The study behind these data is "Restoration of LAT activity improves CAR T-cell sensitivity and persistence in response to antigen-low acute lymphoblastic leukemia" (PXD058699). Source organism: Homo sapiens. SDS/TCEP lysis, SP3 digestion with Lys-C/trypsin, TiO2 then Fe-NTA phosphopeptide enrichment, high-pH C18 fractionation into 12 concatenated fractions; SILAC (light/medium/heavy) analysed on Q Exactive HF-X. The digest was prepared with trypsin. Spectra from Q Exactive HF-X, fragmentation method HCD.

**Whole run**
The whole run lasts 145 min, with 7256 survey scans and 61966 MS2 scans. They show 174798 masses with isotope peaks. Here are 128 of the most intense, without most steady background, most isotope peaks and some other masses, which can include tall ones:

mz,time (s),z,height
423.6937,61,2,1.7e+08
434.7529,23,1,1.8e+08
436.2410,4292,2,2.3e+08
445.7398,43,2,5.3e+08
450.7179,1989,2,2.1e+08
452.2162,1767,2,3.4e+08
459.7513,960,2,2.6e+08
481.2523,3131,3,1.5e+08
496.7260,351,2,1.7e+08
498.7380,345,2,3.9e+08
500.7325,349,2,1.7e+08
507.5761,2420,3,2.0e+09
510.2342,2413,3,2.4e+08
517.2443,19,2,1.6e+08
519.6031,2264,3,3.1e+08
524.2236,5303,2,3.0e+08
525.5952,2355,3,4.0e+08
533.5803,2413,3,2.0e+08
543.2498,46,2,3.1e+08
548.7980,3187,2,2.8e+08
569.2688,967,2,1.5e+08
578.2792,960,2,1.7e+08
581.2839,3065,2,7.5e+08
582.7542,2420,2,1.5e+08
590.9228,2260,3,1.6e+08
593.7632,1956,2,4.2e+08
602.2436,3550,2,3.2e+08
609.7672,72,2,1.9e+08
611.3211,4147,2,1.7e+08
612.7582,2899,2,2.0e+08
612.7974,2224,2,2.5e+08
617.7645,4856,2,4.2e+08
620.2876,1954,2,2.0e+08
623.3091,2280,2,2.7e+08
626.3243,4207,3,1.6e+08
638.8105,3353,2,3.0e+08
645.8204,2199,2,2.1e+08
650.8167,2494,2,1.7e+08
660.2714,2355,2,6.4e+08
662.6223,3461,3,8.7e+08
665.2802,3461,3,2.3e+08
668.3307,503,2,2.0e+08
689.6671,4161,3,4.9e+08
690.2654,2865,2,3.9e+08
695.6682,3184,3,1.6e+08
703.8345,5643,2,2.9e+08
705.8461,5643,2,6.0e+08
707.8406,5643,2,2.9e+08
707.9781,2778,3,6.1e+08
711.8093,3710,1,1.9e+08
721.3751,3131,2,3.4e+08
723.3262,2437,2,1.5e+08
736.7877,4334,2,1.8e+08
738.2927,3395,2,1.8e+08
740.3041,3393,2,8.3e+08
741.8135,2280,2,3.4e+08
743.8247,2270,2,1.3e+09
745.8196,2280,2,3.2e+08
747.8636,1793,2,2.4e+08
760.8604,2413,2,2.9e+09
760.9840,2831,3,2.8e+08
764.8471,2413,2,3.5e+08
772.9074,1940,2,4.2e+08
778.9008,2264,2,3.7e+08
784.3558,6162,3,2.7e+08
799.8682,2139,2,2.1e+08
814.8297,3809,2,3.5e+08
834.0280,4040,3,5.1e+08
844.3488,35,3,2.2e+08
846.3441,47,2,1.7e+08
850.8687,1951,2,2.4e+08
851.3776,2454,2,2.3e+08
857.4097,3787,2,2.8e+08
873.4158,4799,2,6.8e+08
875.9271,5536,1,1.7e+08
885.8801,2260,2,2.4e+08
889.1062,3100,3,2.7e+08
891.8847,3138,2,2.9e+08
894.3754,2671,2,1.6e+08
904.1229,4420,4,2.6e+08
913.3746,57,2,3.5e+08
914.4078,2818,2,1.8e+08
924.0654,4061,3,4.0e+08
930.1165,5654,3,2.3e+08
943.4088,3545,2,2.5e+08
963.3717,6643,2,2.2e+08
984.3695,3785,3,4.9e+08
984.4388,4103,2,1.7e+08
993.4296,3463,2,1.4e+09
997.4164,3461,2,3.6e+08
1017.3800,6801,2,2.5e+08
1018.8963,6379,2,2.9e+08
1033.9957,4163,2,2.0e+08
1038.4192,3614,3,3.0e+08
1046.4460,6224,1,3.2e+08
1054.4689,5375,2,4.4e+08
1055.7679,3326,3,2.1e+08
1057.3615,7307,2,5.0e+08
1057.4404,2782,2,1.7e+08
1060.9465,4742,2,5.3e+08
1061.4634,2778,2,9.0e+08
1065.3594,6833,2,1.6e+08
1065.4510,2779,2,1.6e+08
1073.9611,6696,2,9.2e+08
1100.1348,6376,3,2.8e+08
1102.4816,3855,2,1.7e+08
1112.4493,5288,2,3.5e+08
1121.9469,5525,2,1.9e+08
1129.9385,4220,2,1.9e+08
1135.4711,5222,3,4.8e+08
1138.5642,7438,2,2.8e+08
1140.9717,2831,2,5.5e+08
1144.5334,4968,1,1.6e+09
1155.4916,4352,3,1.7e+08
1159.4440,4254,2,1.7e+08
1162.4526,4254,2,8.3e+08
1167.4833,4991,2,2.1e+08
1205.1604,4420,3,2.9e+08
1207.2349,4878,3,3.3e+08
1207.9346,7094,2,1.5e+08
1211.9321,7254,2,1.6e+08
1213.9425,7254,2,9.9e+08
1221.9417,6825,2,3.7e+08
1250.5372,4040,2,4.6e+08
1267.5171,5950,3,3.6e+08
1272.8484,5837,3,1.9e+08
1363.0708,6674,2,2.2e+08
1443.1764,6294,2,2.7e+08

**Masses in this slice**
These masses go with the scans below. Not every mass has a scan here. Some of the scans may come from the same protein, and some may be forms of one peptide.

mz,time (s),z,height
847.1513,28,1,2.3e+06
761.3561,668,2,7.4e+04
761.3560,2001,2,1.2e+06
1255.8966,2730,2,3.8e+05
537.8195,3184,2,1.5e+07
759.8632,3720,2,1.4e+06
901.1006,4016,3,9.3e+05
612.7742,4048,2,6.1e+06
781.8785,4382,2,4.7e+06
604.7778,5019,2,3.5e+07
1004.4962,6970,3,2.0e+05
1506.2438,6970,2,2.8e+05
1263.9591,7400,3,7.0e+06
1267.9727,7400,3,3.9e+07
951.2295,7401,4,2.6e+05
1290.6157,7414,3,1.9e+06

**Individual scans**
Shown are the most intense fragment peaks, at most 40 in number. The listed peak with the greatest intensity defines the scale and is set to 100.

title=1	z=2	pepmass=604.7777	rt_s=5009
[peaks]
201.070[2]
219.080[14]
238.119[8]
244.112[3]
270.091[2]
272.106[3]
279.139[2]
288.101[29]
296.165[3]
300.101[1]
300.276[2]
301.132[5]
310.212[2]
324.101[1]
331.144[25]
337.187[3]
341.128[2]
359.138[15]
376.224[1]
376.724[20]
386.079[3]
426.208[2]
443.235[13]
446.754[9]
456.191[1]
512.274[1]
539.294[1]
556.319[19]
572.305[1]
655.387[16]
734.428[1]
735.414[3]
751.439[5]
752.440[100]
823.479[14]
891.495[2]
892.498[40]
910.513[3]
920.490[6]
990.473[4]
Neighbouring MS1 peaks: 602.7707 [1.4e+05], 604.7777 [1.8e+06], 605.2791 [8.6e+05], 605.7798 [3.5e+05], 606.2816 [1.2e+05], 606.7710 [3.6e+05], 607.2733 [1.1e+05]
Fragment ions: 752.44 -> y6 | 892.50 -> y8-H3PO4 | 288.10 -> b3-H3PO4 | 376.72 -> y6²⁺ | 556.32 -> y4 | 655.39 -> y5 | 359.14 -> b4-H3PO4 | 219.08 -> b2 | 823.48 -> y7 | 443.24 -> y3 | 446.75 -> y8-H3PO4²⁺ | 990.47 -> y8 | 735.41 -> y6-NH3 | 386.08 -> b3 | 296.17 -> y2 | 426.21 -> y3-NH3 | 310.21 -> int(PVI) | 279.14 -> y2-NH3 | 201.07 -> b2-H2O | 572.31 -> int(PVIFD) | 456.19 -> b5-H3PO4 | 512.27 -> y9-H3PO4²⁺ | 734.43 -> y6-H2O | 539.29 -> y4-NH3
Likeliest peptide: SMS[+79.9663]APVIFDR[+6.0201]
Certainty: 99%
Next best: -
Source protein: Sorting nexin-2 (SNX2, O60749)

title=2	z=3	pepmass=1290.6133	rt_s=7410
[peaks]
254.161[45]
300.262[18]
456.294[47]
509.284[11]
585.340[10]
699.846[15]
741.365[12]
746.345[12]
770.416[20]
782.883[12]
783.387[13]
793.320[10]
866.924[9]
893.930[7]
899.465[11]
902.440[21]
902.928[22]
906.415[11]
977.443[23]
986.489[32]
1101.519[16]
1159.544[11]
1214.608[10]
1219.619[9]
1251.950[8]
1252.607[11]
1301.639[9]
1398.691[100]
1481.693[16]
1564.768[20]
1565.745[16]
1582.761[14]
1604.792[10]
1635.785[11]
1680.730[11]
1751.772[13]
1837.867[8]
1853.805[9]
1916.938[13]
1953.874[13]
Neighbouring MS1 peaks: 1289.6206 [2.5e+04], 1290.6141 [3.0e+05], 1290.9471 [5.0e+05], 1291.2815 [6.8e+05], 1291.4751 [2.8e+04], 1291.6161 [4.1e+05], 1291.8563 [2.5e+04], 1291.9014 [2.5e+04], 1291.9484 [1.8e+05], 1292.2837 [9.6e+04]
Fragment ions: 1398.69 -> y13 | 456.29 -> y4 | 254.16 -> b2 | 986.49 -> y9 | 977.44 -> b9 | 902.44 -> b17²⁺ | 770.42 -> y7 | 1101.52 -> y10 | 699.85 -> y13²⁺ | 1582.76 -> y15-H3PO4 | 1916.94 -> b18 | 1751.77 -> y16 | 1953.87 -> y18 | 741.37 -> y14-H3PO4²⁺ | 746.35 -> b14²⁺ | 1159.54 -> b11-H2O | 899.47 -> y8 | 1680.73 -> y15 | 906.42 -> b8 | 509.28 -> b5-H3PO4 | 1604.79 -> b15 | 585.34 -> y5 | 793.32 -> b7 | 1214.61 -> y11 | 866.92 -> b16²⁺ | 1301.64 -> y12 | 893.93 -> b17-NH3²⁺
Likeliest peptide: RPS[+79.9663]SVGELASLGQELQAITTATT[+79.9663]PSLDSEGQEPALR
Certainty: 45%
Next best: RPSS[+79.9663]VGELASLGQELQAITTATT[+79.9663]PSLDSEGQEPALR (45%)
Source protein: WD repeat-containing protein 62 (WDR62, O43379)

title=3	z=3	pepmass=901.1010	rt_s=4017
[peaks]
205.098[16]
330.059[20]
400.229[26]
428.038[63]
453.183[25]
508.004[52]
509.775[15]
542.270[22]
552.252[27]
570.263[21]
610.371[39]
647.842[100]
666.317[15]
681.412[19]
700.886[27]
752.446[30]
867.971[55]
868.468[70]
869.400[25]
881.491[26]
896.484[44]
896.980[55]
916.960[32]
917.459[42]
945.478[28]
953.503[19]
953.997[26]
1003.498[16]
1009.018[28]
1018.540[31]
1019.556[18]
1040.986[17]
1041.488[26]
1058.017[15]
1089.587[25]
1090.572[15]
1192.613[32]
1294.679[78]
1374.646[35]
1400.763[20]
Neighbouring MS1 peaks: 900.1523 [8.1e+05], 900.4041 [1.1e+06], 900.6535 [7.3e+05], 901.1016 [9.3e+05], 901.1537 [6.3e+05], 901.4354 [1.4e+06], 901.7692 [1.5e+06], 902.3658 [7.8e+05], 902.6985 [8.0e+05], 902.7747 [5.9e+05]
Fragment ions: 868.47 -> y18-H3PO4²⁺ M+1 | 896.98 -> y19-H3PO4²⁺ M+1 | 867.97 -> y18-H3PO4²⁺ | 896.48 -> y19-H3PO4²⁺ | 917.46 -> y18²⁺ M+1 | 610.37 -> y6 | 916.96 -> y18²⁺ | 1018.54 -> y10 | 752.45 -> y8 | 945.48 -> y19²⁺ | 700.89 -> y14²⁺ | 552.25 -> b9-H2O | 954.00 -> y20-H3PO4²⁺ M+1 | 881.49 -> y9 | 400.23 -> y4 | 869.40 -> b12 | 453.18 -> b8-H2O | 1089.59 -> y11 | 542.27 -> a9 | 570.26 -> b9 | 1400.76 -> y14 | 953.50 -> y20-H3PO4²⁺ | 681.41 -> y7 | 1058.02 -> y21-NH3²⁺ | 509.78 -> y10²⁺
Likeliest peptide: AGGGGGGGVQNGPPAS[+79.9663]PTLAHEAAPLPAGR
Certainty: 90%
Next best: -
Source protein: MAP/microtubule affinity-regulating kinase 4 (MARK4, Q96L34)

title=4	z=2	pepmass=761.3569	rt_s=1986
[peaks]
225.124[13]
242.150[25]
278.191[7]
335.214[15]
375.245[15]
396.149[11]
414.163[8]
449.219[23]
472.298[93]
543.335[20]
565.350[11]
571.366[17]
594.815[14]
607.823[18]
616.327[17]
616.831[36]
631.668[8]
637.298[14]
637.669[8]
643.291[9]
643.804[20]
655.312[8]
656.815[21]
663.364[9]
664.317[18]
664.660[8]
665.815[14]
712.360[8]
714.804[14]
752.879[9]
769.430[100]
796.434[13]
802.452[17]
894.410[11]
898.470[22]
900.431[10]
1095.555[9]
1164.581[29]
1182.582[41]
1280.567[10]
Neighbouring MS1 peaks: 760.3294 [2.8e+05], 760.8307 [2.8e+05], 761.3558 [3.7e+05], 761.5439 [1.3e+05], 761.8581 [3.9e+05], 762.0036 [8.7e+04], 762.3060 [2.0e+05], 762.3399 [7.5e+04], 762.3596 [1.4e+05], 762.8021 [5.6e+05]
Fragment ions: 769.43 -> y7 | 472.30 -> y4 | 1182.58 -> y11-H3PO4 | 242.15 -> b2 | 898.47 -> y8 | 543.34 -> y5 | 375.25 -> y3 | 225.12 -> b2-NH3 | 1280.57 -> y11 | 1095.56 -> y10-H3PO4 | 712.36 -> precursor-H3PO4²⁺ | 655.31 -> b6-H3PO4 | 278.19 -> y2
Likeliest peptide: LQSS[+79.9663]QEPEAPPPR[+6.0201]
Certainty: 75%
Next best: LQS[+79.9663]SQEPEAPPPR[+6.0201] (25%)
Source protein: Melanoma-associated antigen D2 (MAGED2, Q9UNF1)

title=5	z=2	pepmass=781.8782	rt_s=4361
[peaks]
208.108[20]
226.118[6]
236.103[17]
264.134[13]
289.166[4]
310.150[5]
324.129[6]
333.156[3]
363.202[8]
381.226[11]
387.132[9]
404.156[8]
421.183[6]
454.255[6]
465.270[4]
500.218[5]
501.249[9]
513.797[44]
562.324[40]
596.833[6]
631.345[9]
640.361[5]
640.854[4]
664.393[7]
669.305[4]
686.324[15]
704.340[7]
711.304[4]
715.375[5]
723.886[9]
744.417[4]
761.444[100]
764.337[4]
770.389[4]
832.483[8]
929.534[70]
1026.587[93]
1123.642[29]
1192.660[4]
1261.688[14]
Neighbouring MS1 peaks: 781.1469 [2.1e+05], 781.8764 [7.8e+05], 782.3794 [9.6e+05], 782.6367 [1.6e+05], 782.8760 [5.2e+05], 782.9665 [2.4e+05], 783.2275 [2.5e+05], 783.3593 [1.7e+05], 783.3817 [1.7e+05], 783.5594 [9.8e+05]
Fragment ions: 761.44 -> y6 | 1026.59 -> y9 | 929.53 -> y8 | 513.80 -> y9²⁺ | 562.32 -> y10²⁺ | 1123.64 -> y10 | 832.48 -> y7 | 363.20 -> int(PPPA) | 664.39 -> y5 | 704.34 -> b8-H3PO4 | 454.26 -> y3 | 596.83 -> y11-H3PO4²⁺ | 1192.66 -> y11-H3PO4 | 744.42 -> y6-NH3 | 465.27 -> y8²⁺
Likeliest peptide: GQSS[+79.9663]PPPAPPIC[+57.0215]LR[+6.0201]
Certainty: 98%
Next best: -
Source protein: WD repeat-containing protein 62 (WDR62, O43379)

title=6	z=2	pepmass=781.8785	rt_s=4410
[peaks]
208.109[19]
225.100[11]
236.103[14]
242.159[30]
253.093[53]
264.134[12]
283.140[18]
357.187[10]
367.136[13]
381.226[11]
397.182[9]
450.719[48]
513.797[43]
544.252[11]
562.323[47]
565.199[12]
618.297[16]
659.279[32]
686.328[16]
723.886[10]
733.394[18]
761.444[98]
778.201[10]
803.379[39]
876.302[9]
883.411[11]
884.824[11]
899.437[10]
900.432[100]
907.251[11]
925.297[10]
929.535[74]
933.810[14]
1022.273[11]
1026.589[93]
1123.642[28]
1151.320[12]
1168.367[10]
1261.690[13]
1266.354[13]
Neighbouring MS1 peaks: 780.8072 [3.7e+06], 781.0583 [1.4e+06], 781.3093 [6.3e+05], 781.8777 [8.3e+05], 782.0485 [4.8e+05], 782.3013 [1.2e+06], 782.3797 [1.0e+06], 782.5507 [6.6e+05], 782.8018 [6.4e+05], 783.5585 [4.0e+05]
Same precursor as scan 5. The peaks in common include scan 5's y6, y8, y9, y9²⁺, y10 and y10²⁺.
Fragment ions: 761.44 -> y6 | 1026.59 -> y9 | 929.54 -> y8 | 562.32 -> y10²⁺ | 513.80 -> y9²⁺ | 1123.64 -> y10
Likeliest peptide: GQSS[+79.9663]PPPAPPIC[+57.0215]LR[+6.0201]
Certainty: 60%
Next best: GQS[+79.9663]SPPPAPPIC[+57.0215]LR[+6.0201] (20%); other (20%)
Source protein: WD repeat-containing protein 62 (WDR62, O43379), if the peptide is right

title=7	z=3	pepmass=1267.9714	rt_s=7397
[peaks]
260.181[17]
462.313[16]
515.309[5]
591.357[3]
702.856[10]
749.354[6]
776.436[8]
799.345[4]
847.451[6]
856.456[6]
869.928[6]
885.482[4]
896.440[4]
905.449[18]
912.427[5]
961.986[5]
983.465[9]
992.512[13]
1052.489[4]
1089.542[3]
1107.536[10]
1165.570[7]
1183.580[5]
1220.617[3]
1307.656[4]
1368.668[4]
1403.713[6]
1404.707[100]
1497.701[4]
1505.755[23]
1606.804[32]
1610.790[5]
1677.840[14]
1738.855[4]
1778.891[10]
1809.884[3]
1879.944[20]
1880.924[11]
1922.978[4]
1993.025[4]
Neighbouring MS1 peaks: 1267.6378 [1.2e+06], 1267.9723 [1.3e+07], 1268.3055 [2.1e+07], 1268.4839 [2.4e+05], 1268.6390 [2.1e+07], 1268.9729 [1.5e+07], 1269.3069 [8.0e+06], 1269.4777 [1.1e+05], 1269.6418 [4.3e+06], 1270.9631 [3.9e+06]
Fragment ions: 1404.71 -> y13 | 1606.80 -> y15 | 1505.76 -> y14 | 1879.94 -> y18 | 905.45 -> b17²⁺ | 260.18 -> b2 | 462.31 -> y4 | 1677.84 -> y16 | 992.51 -> y9 | 1778.89 -> y17 | 702.86 -> y13²⁺ | 1107.54 -> y10 | 983.47 -> b9 | 776.44 -> y7 | 1165.57 -> b11-H2O | 869.93 -> b16²⁺ | 749.35 -> b14²⁺ | 856.46 -> b17-H3PO4²⁺ | 912.43 -> b8 | 1183.58 -> b11 | 515.31 -> b5-H3PO4 | 961.99 -> b18²⁺ | 1610.79 -> b15 | 1993.03 -> y19 | 896.44 -> b17-H2O²⁺ | 1307.66 -> y12 | 1922.98 -> b18 | 1738.86 -> b16 | 799.35 -> b7 | 1497.70 -> b14 | 1368.67 -> b13 | 1052.49 -> b10-H2O | 885.48 -> b9-H3PO4 | 591.36 -> y5 | 1809.88 -> b17 | 1220.62 -> y11
Likeliest peptide: R[+6.0201]PSS[+79.9663]VGELASLGQELQAITTATTPSLDSEGQEPALR[+6.0201]
Certainty: 50%
Next best: R[+6.0201]PS[+79.9663]SVGELASLGQELQAITTATTPSLDSEGQEPALR[+6.0201] (50%)
Source protein: WD repeat-containing protein 62 (WDR62, O43379)

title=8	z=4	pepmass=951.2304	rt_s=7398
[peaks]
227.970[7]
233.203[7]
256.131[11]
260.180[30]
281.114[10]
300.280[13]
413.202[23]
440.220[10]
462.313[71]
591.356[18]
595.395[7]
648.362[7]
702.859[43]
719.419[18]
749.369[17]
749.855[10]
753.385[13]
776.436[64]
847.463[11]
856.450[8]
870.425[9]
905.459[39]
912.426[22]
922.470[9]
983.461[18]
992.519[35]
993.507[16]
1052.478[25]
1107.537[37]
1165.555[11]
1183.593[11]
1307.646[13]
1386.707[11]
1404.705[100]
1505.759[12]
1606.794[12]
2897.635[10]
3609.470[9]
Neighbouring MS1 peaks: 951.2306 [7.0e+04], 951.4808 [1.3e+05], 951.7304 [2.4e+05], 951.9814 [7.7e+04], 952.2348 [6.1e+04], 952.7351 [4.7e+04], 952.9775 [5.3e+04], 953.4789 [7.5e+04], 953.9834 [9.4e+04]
Fragment ions: 1404.71 -> y13 | 462.31 -> y4 | 776.44 -> y7 | 702.86 -> y13²⁺ | 905.46 -> b17²⁺ | 1107.54 -> y10 | 992.52 -> y9 | 260.18 -> b2 | 1052.48 -> b10-H2O | 413.20 -> int(PSLD) | 912.43 -> b8 | 983.46 -> b9 | 591.36 -> y5 | 719.42 -> y6 | 749.37 -> b14²⁺ | 1307.65 -> y12 | 753.39 -> y14²⁺ | 1505.76 -> y14 | 1606.79 -> y15 | 1165.56 -> b11-H2O | 1386.71 -> y13-H2O | 1183.59 -> b11 | 856.45 -> b17-H3PO4²⁺
Likeliest peptide: R[+6.0201]PS[+79.9663]SVGELASLGQELQAITTATTPSLDSEGQEPALR[+6.0201]
Certainty: 45%
Next best: R[+6.0201]PSS[+79.9663]VGELASLGQELQAITTATTPSLDSEGQEPALR[+6.0201] (45%)
Source protein: WD repeat-containing protein 62 (WDR62, O43379)

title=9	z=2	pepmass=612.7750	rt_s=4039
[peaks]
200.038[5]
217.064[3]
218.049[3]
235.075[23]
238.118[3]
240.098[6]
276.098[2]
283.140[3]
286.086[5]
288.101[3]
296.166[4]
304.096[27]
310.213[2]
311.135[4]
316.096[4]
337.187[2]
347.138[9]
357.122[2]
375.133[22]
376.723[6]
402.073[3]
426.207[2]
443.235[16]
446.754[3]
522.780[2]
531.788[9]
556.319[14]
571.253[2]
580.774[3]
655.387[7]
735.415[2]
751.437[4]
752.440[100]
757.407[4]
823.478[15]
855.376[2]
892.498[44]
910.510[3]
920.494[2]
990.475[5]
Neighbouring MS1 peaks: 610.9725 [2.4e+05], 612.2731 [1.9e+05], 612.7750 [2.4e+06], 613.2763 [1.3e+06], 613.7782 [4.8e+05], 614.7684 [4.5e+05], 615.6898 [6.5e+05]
Against scan 1, the neutral mass is about 15.99 Da heavier. The peaks in common include scan 1's y2, y3, y4, y5, y6, y6²⁺, y7 and y8. Shifted by that mass: that scan's b2 to 235.08, b3 to 402.07.
Fragment ions: 752.44 -> y6 | 892.50 -> y8-H3PO4 | 304.10 -> b3-H3PO4 | 235.08 -> b2 | 375.13 -> b4-H3PO4 | 443.24 -> y3 | 823.48 -> y7 | 556.32 -> y4 | 655.39 -> y5 | 376.72 -> y6²⁺ | 990.48 -> y8 | 296.17 -> y2 | 580.77 -> precursor-CH4SO²⁺ | 402.07 -> b3 | 446.75 -> y8-H3PO4²⁺ | 217.06 -> b2-H2O | 310.21 -> int(PVI) | 735.42 -> y6-NH3 | 571.25 -> b6-H3PO4 | 426.21 -> y3-NH3
Likeliest peptide: SM[+15.9949]S[+79.9663]APVIFDR[+6.0201]
Certainty: 99%
Next best: -
Source protein: Sorting nexin-2 (SNX2, O60749)

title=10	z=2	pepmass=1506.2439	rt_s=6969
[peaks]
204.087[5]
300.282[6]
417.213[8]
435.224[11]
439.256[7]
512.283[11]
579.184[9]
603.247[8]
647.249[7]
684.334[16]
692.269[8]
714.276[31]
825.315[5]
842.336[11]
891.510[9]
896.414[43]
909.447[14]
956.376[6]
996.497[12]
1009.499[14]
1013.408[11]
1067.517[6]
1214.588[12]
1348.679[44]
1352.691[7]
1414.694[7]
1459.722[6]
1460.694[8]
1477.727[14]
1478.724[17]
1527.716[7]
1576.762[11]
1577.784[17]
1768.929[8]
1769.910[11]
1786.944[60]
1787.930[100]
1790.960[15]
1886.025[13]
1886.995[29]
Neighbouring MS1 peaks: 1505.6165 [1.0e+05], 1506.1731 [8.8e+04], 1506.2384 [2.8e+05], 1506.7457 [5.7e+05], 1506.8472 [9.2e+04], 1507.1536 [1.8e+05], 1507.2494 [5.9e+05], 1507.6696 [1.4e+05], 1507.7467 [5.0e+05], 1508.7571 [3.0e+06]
Fragment ions: 1786.94 -> y16 | 1348.68 -> y12 | 896.41 -> y8 | 714.28 -> b6 | 1478.72 -> y13 M+1 | 684.33 -> y6 | 1009.50 -> y9 | 1477.73 -> y13 | 1886.03 -> y17 | 435.22 -> b4 | 1576.76 -> y14 | 512.28 -> y4 | 1769.91 -> y16-NH3 | 842.34 -> b7 | 1013.41 -> b9 | 1460.69 -> y13-NH3 | 1768.93 -> y16-H2O | 417.21 -> b4-H2O | 439.26 -> int(PIVE) | 1459.72 -> y13-H2O | 956.38 -> b8 | 825.32 -> b7-NH3
Likeliest peptide: YASIC[+47.9847]QQNGIVPIVEPEILPDGDHDLK
Certainty: 85%
Next best: other (15%)
Source protein: Fructose-bisphosphate aldolase A (ALDOA, P04075) (or a close relative)

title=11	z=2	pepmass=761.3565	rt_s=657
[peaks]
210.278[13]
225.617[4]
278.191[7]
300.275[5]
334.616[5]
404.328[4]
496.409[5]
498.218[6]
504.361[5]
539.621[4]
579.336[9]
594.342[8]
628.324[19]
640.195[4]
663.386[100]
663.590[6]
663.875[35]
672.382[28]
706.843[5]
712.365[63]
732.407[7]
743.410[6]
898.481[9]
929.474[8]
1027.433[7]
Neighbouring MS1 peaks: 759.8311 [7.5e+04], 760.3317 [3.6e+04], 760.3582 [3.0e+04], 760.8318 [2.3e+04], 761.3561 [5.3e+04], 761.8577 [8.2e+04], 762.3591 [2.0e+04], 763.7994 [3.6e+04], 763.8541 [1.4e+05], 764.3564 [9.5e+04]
Fragment ions: nothing assigned
Likeliest peptide: unassigned

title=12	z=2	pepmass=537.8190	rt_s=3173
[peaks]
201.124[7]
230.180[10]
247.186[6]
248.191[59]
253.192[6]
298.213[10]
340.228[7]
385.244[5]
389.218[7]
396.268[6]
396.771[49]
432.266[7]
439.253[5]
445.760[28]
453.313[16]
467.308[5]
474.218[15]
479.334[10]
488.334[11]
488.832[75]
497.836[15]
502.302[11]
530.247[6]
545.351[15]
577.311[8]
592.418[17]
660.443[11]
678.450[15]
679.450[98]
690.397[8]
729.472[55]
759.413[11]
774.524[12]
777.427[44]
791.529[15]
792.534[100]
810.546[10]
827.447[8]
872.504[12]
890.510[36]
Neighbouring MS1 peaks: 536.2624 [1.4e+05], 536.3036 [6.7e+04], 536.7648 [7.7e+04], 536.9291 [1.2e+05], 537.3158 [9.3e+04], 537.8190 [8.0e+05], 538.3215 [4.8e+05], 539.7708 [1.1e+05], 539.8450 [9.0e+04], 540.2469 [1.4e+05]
Fragment ions: 792.53 -> y7-H3PO4 | 679.45 -> y6-H3PO4 | 488.83 -> precursor-H3PO4²⁺ | 248.19 -> y2 | 729.47 -> b7-H3PO4 | 396.77 -> y7-H3PO4²⁺ | 777.43 -> y6 | 890.51 -> y7 | 445.76 -> y7²⁺ | 592.42 -> y5-H3PO4 | 453.31 -> y8-H3PO4²⁺ | 872.50 -> y7-H2O | 502.30 -> y8²⁺ | 759.41 -> y6-H2O | 479.33 -> y4-H3PO4 | 230.18 -> y2-H2O | 298.21 -> b3 | 690.40 -> y5 | 577.31 -> y4 | 827.45 -> b7 | 389.22 -> y6²⁺ | 340.23 -> y6-H3PO4²⁺ | 201.12 -> int(LS) | 530.25 -> int(SLR[+6.0201]S[+79.9663]) | 385.24 -> b4
Likeliest peptide: ALLSLR[+6.0201]S[+79.9663]PK[+4.0251]
Certainty: 99%
Next best: -
Source protein: Melanoma-associated antigen D2 (MAGED2, Q9UNF1)

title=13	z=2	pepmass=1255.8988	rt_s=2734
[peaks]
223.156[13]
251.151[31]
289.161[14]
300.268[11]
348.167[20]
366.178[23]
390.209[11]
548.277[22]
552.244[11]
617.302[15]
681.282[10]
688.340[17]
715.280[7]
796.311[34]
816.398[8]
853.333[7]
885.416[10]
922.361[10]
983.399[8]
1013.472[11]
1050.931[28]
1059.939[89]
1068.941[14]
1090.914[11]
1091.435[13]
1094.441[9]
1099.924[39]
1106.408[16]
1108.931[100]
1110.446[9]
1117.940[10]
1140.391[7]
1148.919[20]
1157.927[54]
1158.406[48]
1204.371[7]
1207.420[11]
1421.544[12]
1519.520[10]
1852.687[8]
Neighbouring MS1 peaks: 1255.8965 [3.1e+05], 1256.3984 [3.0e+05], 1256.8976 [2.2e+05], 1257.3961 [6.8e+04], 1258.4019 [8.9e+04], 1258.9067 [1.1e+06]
Fragment ions: 796.31 -> b7 | 251.15 -> b2 | 366.18 -> b3 | 548.28 -> y6 | 348.17 -> b3-H2O | 688.34 -> y8-H3PO4 | 617.30 -> y7-H3PO4 | 289.16 -> y3 | 223.16 -> a2 | 390.21 -> y4 | 552.24 -> b5 | 681.28 -> b6 | 922.36 -> b9-H3PO4 | 983.40 -> y10-H3PO4 | 816.40 -> y9-H3PO4 | 853.33 -> b8 | 715.28 -> y7 | 1204.37 -> b11-H3PO4
Likeliest peptide: HLDGEEDGS[+79.9663]S[+79.9663]DQS[+79.9663]QAS[+79.9663]GTTGGR
Certainty: 95%
Next best: -
Source protein: Melanoma-associated antigen D2 (MAGED2, Q9UNF1)

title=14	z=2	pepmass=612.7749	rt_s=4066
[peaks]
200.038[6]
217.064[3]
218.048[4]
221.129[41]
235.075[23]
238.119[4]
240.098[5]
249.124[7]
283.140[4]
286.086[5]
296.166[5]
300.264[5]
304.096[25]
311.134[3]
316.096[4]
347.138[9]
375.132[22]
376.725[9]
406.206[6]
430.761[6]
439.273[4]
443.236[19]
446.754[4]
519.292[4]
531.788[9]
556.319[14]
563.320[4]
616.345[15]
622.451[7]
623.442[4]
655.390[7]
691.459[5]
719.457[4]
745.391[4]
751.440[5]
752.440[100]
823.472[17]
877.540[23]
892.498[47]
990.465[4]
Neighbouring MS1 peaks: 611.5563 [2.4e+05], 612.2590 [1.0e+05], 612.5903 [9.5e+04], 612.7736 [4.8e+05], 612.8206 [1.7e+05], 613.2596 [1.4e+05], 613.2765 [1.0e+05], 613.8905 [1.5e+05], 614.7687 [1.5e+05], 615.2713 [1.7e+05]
Same precursor as scan 9 and at about the same time. Shared peaks include that scan's y2, y3, y4, y5, y6, y6²⁺, y7 and y8.
Fragment ions: 752.44 -> y6 | 892.50 -> y8-H3PO4 | 304.10 -> b3-H3PO4 | 235.08 -> b2 | 375.13 -> b4-H3PO4 | 443.24 -> y3 | 823.47 -> y7 | 556.32 -> y4 | 376.73 -> y6²⁺ | 655.39 -> y5 | 296.17 -> y2 | 990.47 -> y8 | 446.75 -> y8-H3PO4²⁺ | 217.06 -> b2-H2O
Likeliest peptide: SM[+15.9949]S[+79.9663]APVIFDR[+6.0201]
Certainty: 99%
Next best: -
Source protein: Sorting nexin-2 (SNX2, O60749)

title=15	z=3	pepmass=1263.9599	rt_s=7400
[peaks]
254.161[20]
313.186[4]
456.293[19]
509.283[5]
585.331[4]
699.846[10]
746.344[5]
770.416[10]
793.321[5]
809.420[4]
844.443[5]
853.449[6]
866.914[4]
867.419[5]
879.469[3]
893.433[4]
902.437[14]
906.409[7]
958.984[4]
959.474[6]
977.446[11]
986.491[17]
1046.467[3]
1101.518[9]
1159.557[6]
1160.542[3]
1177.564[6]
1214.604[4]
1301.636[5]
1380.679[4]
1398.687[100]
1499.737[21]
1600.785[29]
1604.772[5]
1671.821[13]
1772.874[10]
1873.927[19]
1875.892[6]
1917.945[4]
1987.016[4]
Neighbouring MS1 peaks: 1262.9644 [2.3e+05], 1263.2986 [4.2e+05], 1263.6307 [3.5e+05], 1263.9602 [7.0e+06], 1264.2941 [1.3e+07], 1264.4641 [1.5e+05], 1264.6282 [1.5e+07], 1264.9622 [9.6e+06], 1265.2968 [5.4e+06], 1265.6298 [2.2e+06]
Fragment ions: 1398.69 -> y13 | 1600.79 -> y15 | 1499.74 -> y14 | 254.16 -> b2 | 1873.93 -> y18 | 456.29 -> y4 | 986.49 -> y9 | 902.44 -> b17²⁺ | 1671.82 -> y16 | 977.45 -> b9 | 1772.87 -> y17 | 699.85 -> y13²⁺ | 770.42 -> y7 | 1101.52 -> y10 | 906.41 -> b8 | 853.45 -> b17-H3PO4²⁺ | 1159.56 -> b11-H2O | 1177.56 -> b11 | 746.34 -> b14²⁺ | 1604.77 -> b15 | 867.42 -> b16²⁺ M+1 | 793.32 -> b7 | 509.28 -> b5-H3PO4 | 1301.64 -> y12 | 866.91 -> b16²⁺ | 893.43 -> b17-H2O²⁺ | 1987.02 -> y19 | 958.98 -> b18²⁺ | 1214.60 -> y11 | 1380.68 -> y13-H2O | 585.33 -> y5 | 313.19 -> int(LQA) | 879.47 -> b9-H3PO4 | 1160.54 -> b11-NH3 | 1046.47 -> b10-H2O
Likeliest peptide: RPSS[+79.9663]VGELASLGQELQAITTATTPSLDSEGQEPALR
Certainty: 50%
Next best: RPS[+79.9663]SVGELASLGQELQAITTATTPSLDSEGQEPALR (50%)
Source protein: WD repeat-containing protein 62 (WDR62, O43379)

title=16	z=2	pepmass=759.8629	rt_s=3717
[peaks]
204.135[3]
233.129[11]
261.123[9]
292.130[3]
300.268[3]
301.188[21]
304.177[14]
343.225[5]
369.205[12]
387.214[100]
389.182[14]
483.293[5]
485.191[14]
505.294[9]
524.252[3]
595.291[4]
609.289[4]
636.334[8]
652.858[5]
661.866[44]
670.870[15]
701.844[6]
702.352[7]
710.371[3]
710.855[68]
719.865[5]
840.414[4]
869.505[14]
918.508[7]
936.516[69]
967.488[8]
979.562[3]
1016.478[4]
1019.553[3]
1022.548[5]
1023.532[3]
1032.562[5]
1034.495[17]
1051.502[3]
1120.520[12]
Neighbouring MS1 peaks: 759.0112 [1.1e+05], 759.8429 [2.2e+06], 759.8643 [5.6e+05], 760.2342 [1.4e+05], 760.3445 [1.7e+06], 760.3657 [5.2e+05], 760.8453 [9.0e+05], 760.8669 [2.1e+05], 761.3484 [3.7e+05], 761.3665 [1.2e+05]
Fragment ions: 869.51 -> y8-H3PO4 | 389.18 -> b3 | 233.13 -> a2 | 505.29 -> y4 | 261.12 -> b2 | 967.49 -> y8 | 1032.56 -> y9-H3PO4
Likeliest peptide: PYQYPALT[+79.9663]PEQK[+4.0251]
Certainty: 55%
Next best: other (45%)
Source protein: Fructose-bisphosphate aldolase A (ALDOA, P04075), if the peptide is right

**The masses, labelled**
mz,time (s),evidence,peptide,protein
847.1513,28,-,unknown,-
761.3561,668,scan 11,unknown,-
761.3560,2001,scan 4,LQSS[+79.9663]QEPEAPPPR[+6.0201] (site uncertain),MAGED2
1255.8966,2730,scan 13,HLDGEEDGS[+79.9663]S[+79.9663]DQS[+79.9663]QAS[+79.9663]GTTGGR,MAGED2
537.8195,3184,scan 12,ALLSLR[+6.0201]S[+79.9663]PK[+4.0251],MAGED2
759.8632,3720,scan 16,PYQYPALT[+79.9663]PEQK[+4.0251] (uncertain),"ALDOA, if the peptide is right"
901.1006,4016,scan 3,AGGGGGGGVQNGPPAS[+79.9663]PTLAHEAAPLPAGR,MARK4
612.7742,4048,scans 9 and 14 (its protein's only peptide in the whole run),SM[+15.9949]S[+79.9663]APVIFDR[+6.0201],SNX2 (rests on one peptide)
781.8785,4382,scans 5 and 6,GQSS[+79.9663]PPPAPPIC[+57.0215]LR[+6.0201],WDR62
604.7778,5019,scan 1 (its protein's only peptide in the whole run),SMS[+79.9663]APVIFDR[+6.0201],SNX2 (rests on one peptide)
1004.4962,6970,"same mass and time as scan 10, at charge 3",YASIC[+47.9847]QQNGIVPIVEPEILPDGDHDLK,ALDOA (or a close relative)
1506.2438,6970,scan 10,YASIC[+47.9847]QQNGIVPIVEPEILPDGDHDLK,ALDOA (or a close relative)
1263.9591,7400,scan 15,RPSS[+79.9663]VGELASLGQELQAITTATTPSLDSEGQEPALR (site uncertain),WDR62
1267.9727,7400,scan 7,R[+6.0201]PSS[+79.9663]VGELASLGQELQAITTATTPSLDSEGQEPALR[+6.0201] (site uncertain),WDR62
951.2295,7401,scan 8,R[+6.0201]PS[+79.9663]SVGELASLGQELQAITTATTPSLDSEGQEPALR[+6.0201] (site uncertain),WDR62
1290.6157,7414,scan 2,RPS[+79.9663]SVGELASLGQELQAITTATT[+79.9663]PSLDSEGQEPALR (site uncertain),WDR62

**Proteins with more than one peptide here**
- Scans 2, 5, 7, 8 and 15: 2 peptides of WD repeat-containing protein 62 (WDR62, O43379). These scans cover residues 30-43 and 1246-1281 of its 1518 residues. Scan 6 may belong here too.
- Scans 4, 12 and 13: 3 peptides of Melanoma-associated antigen D2 (MAGED2, Q9UNF1). These scans cover residues 182-203, 241-249 and 262-274 of its 606 residues.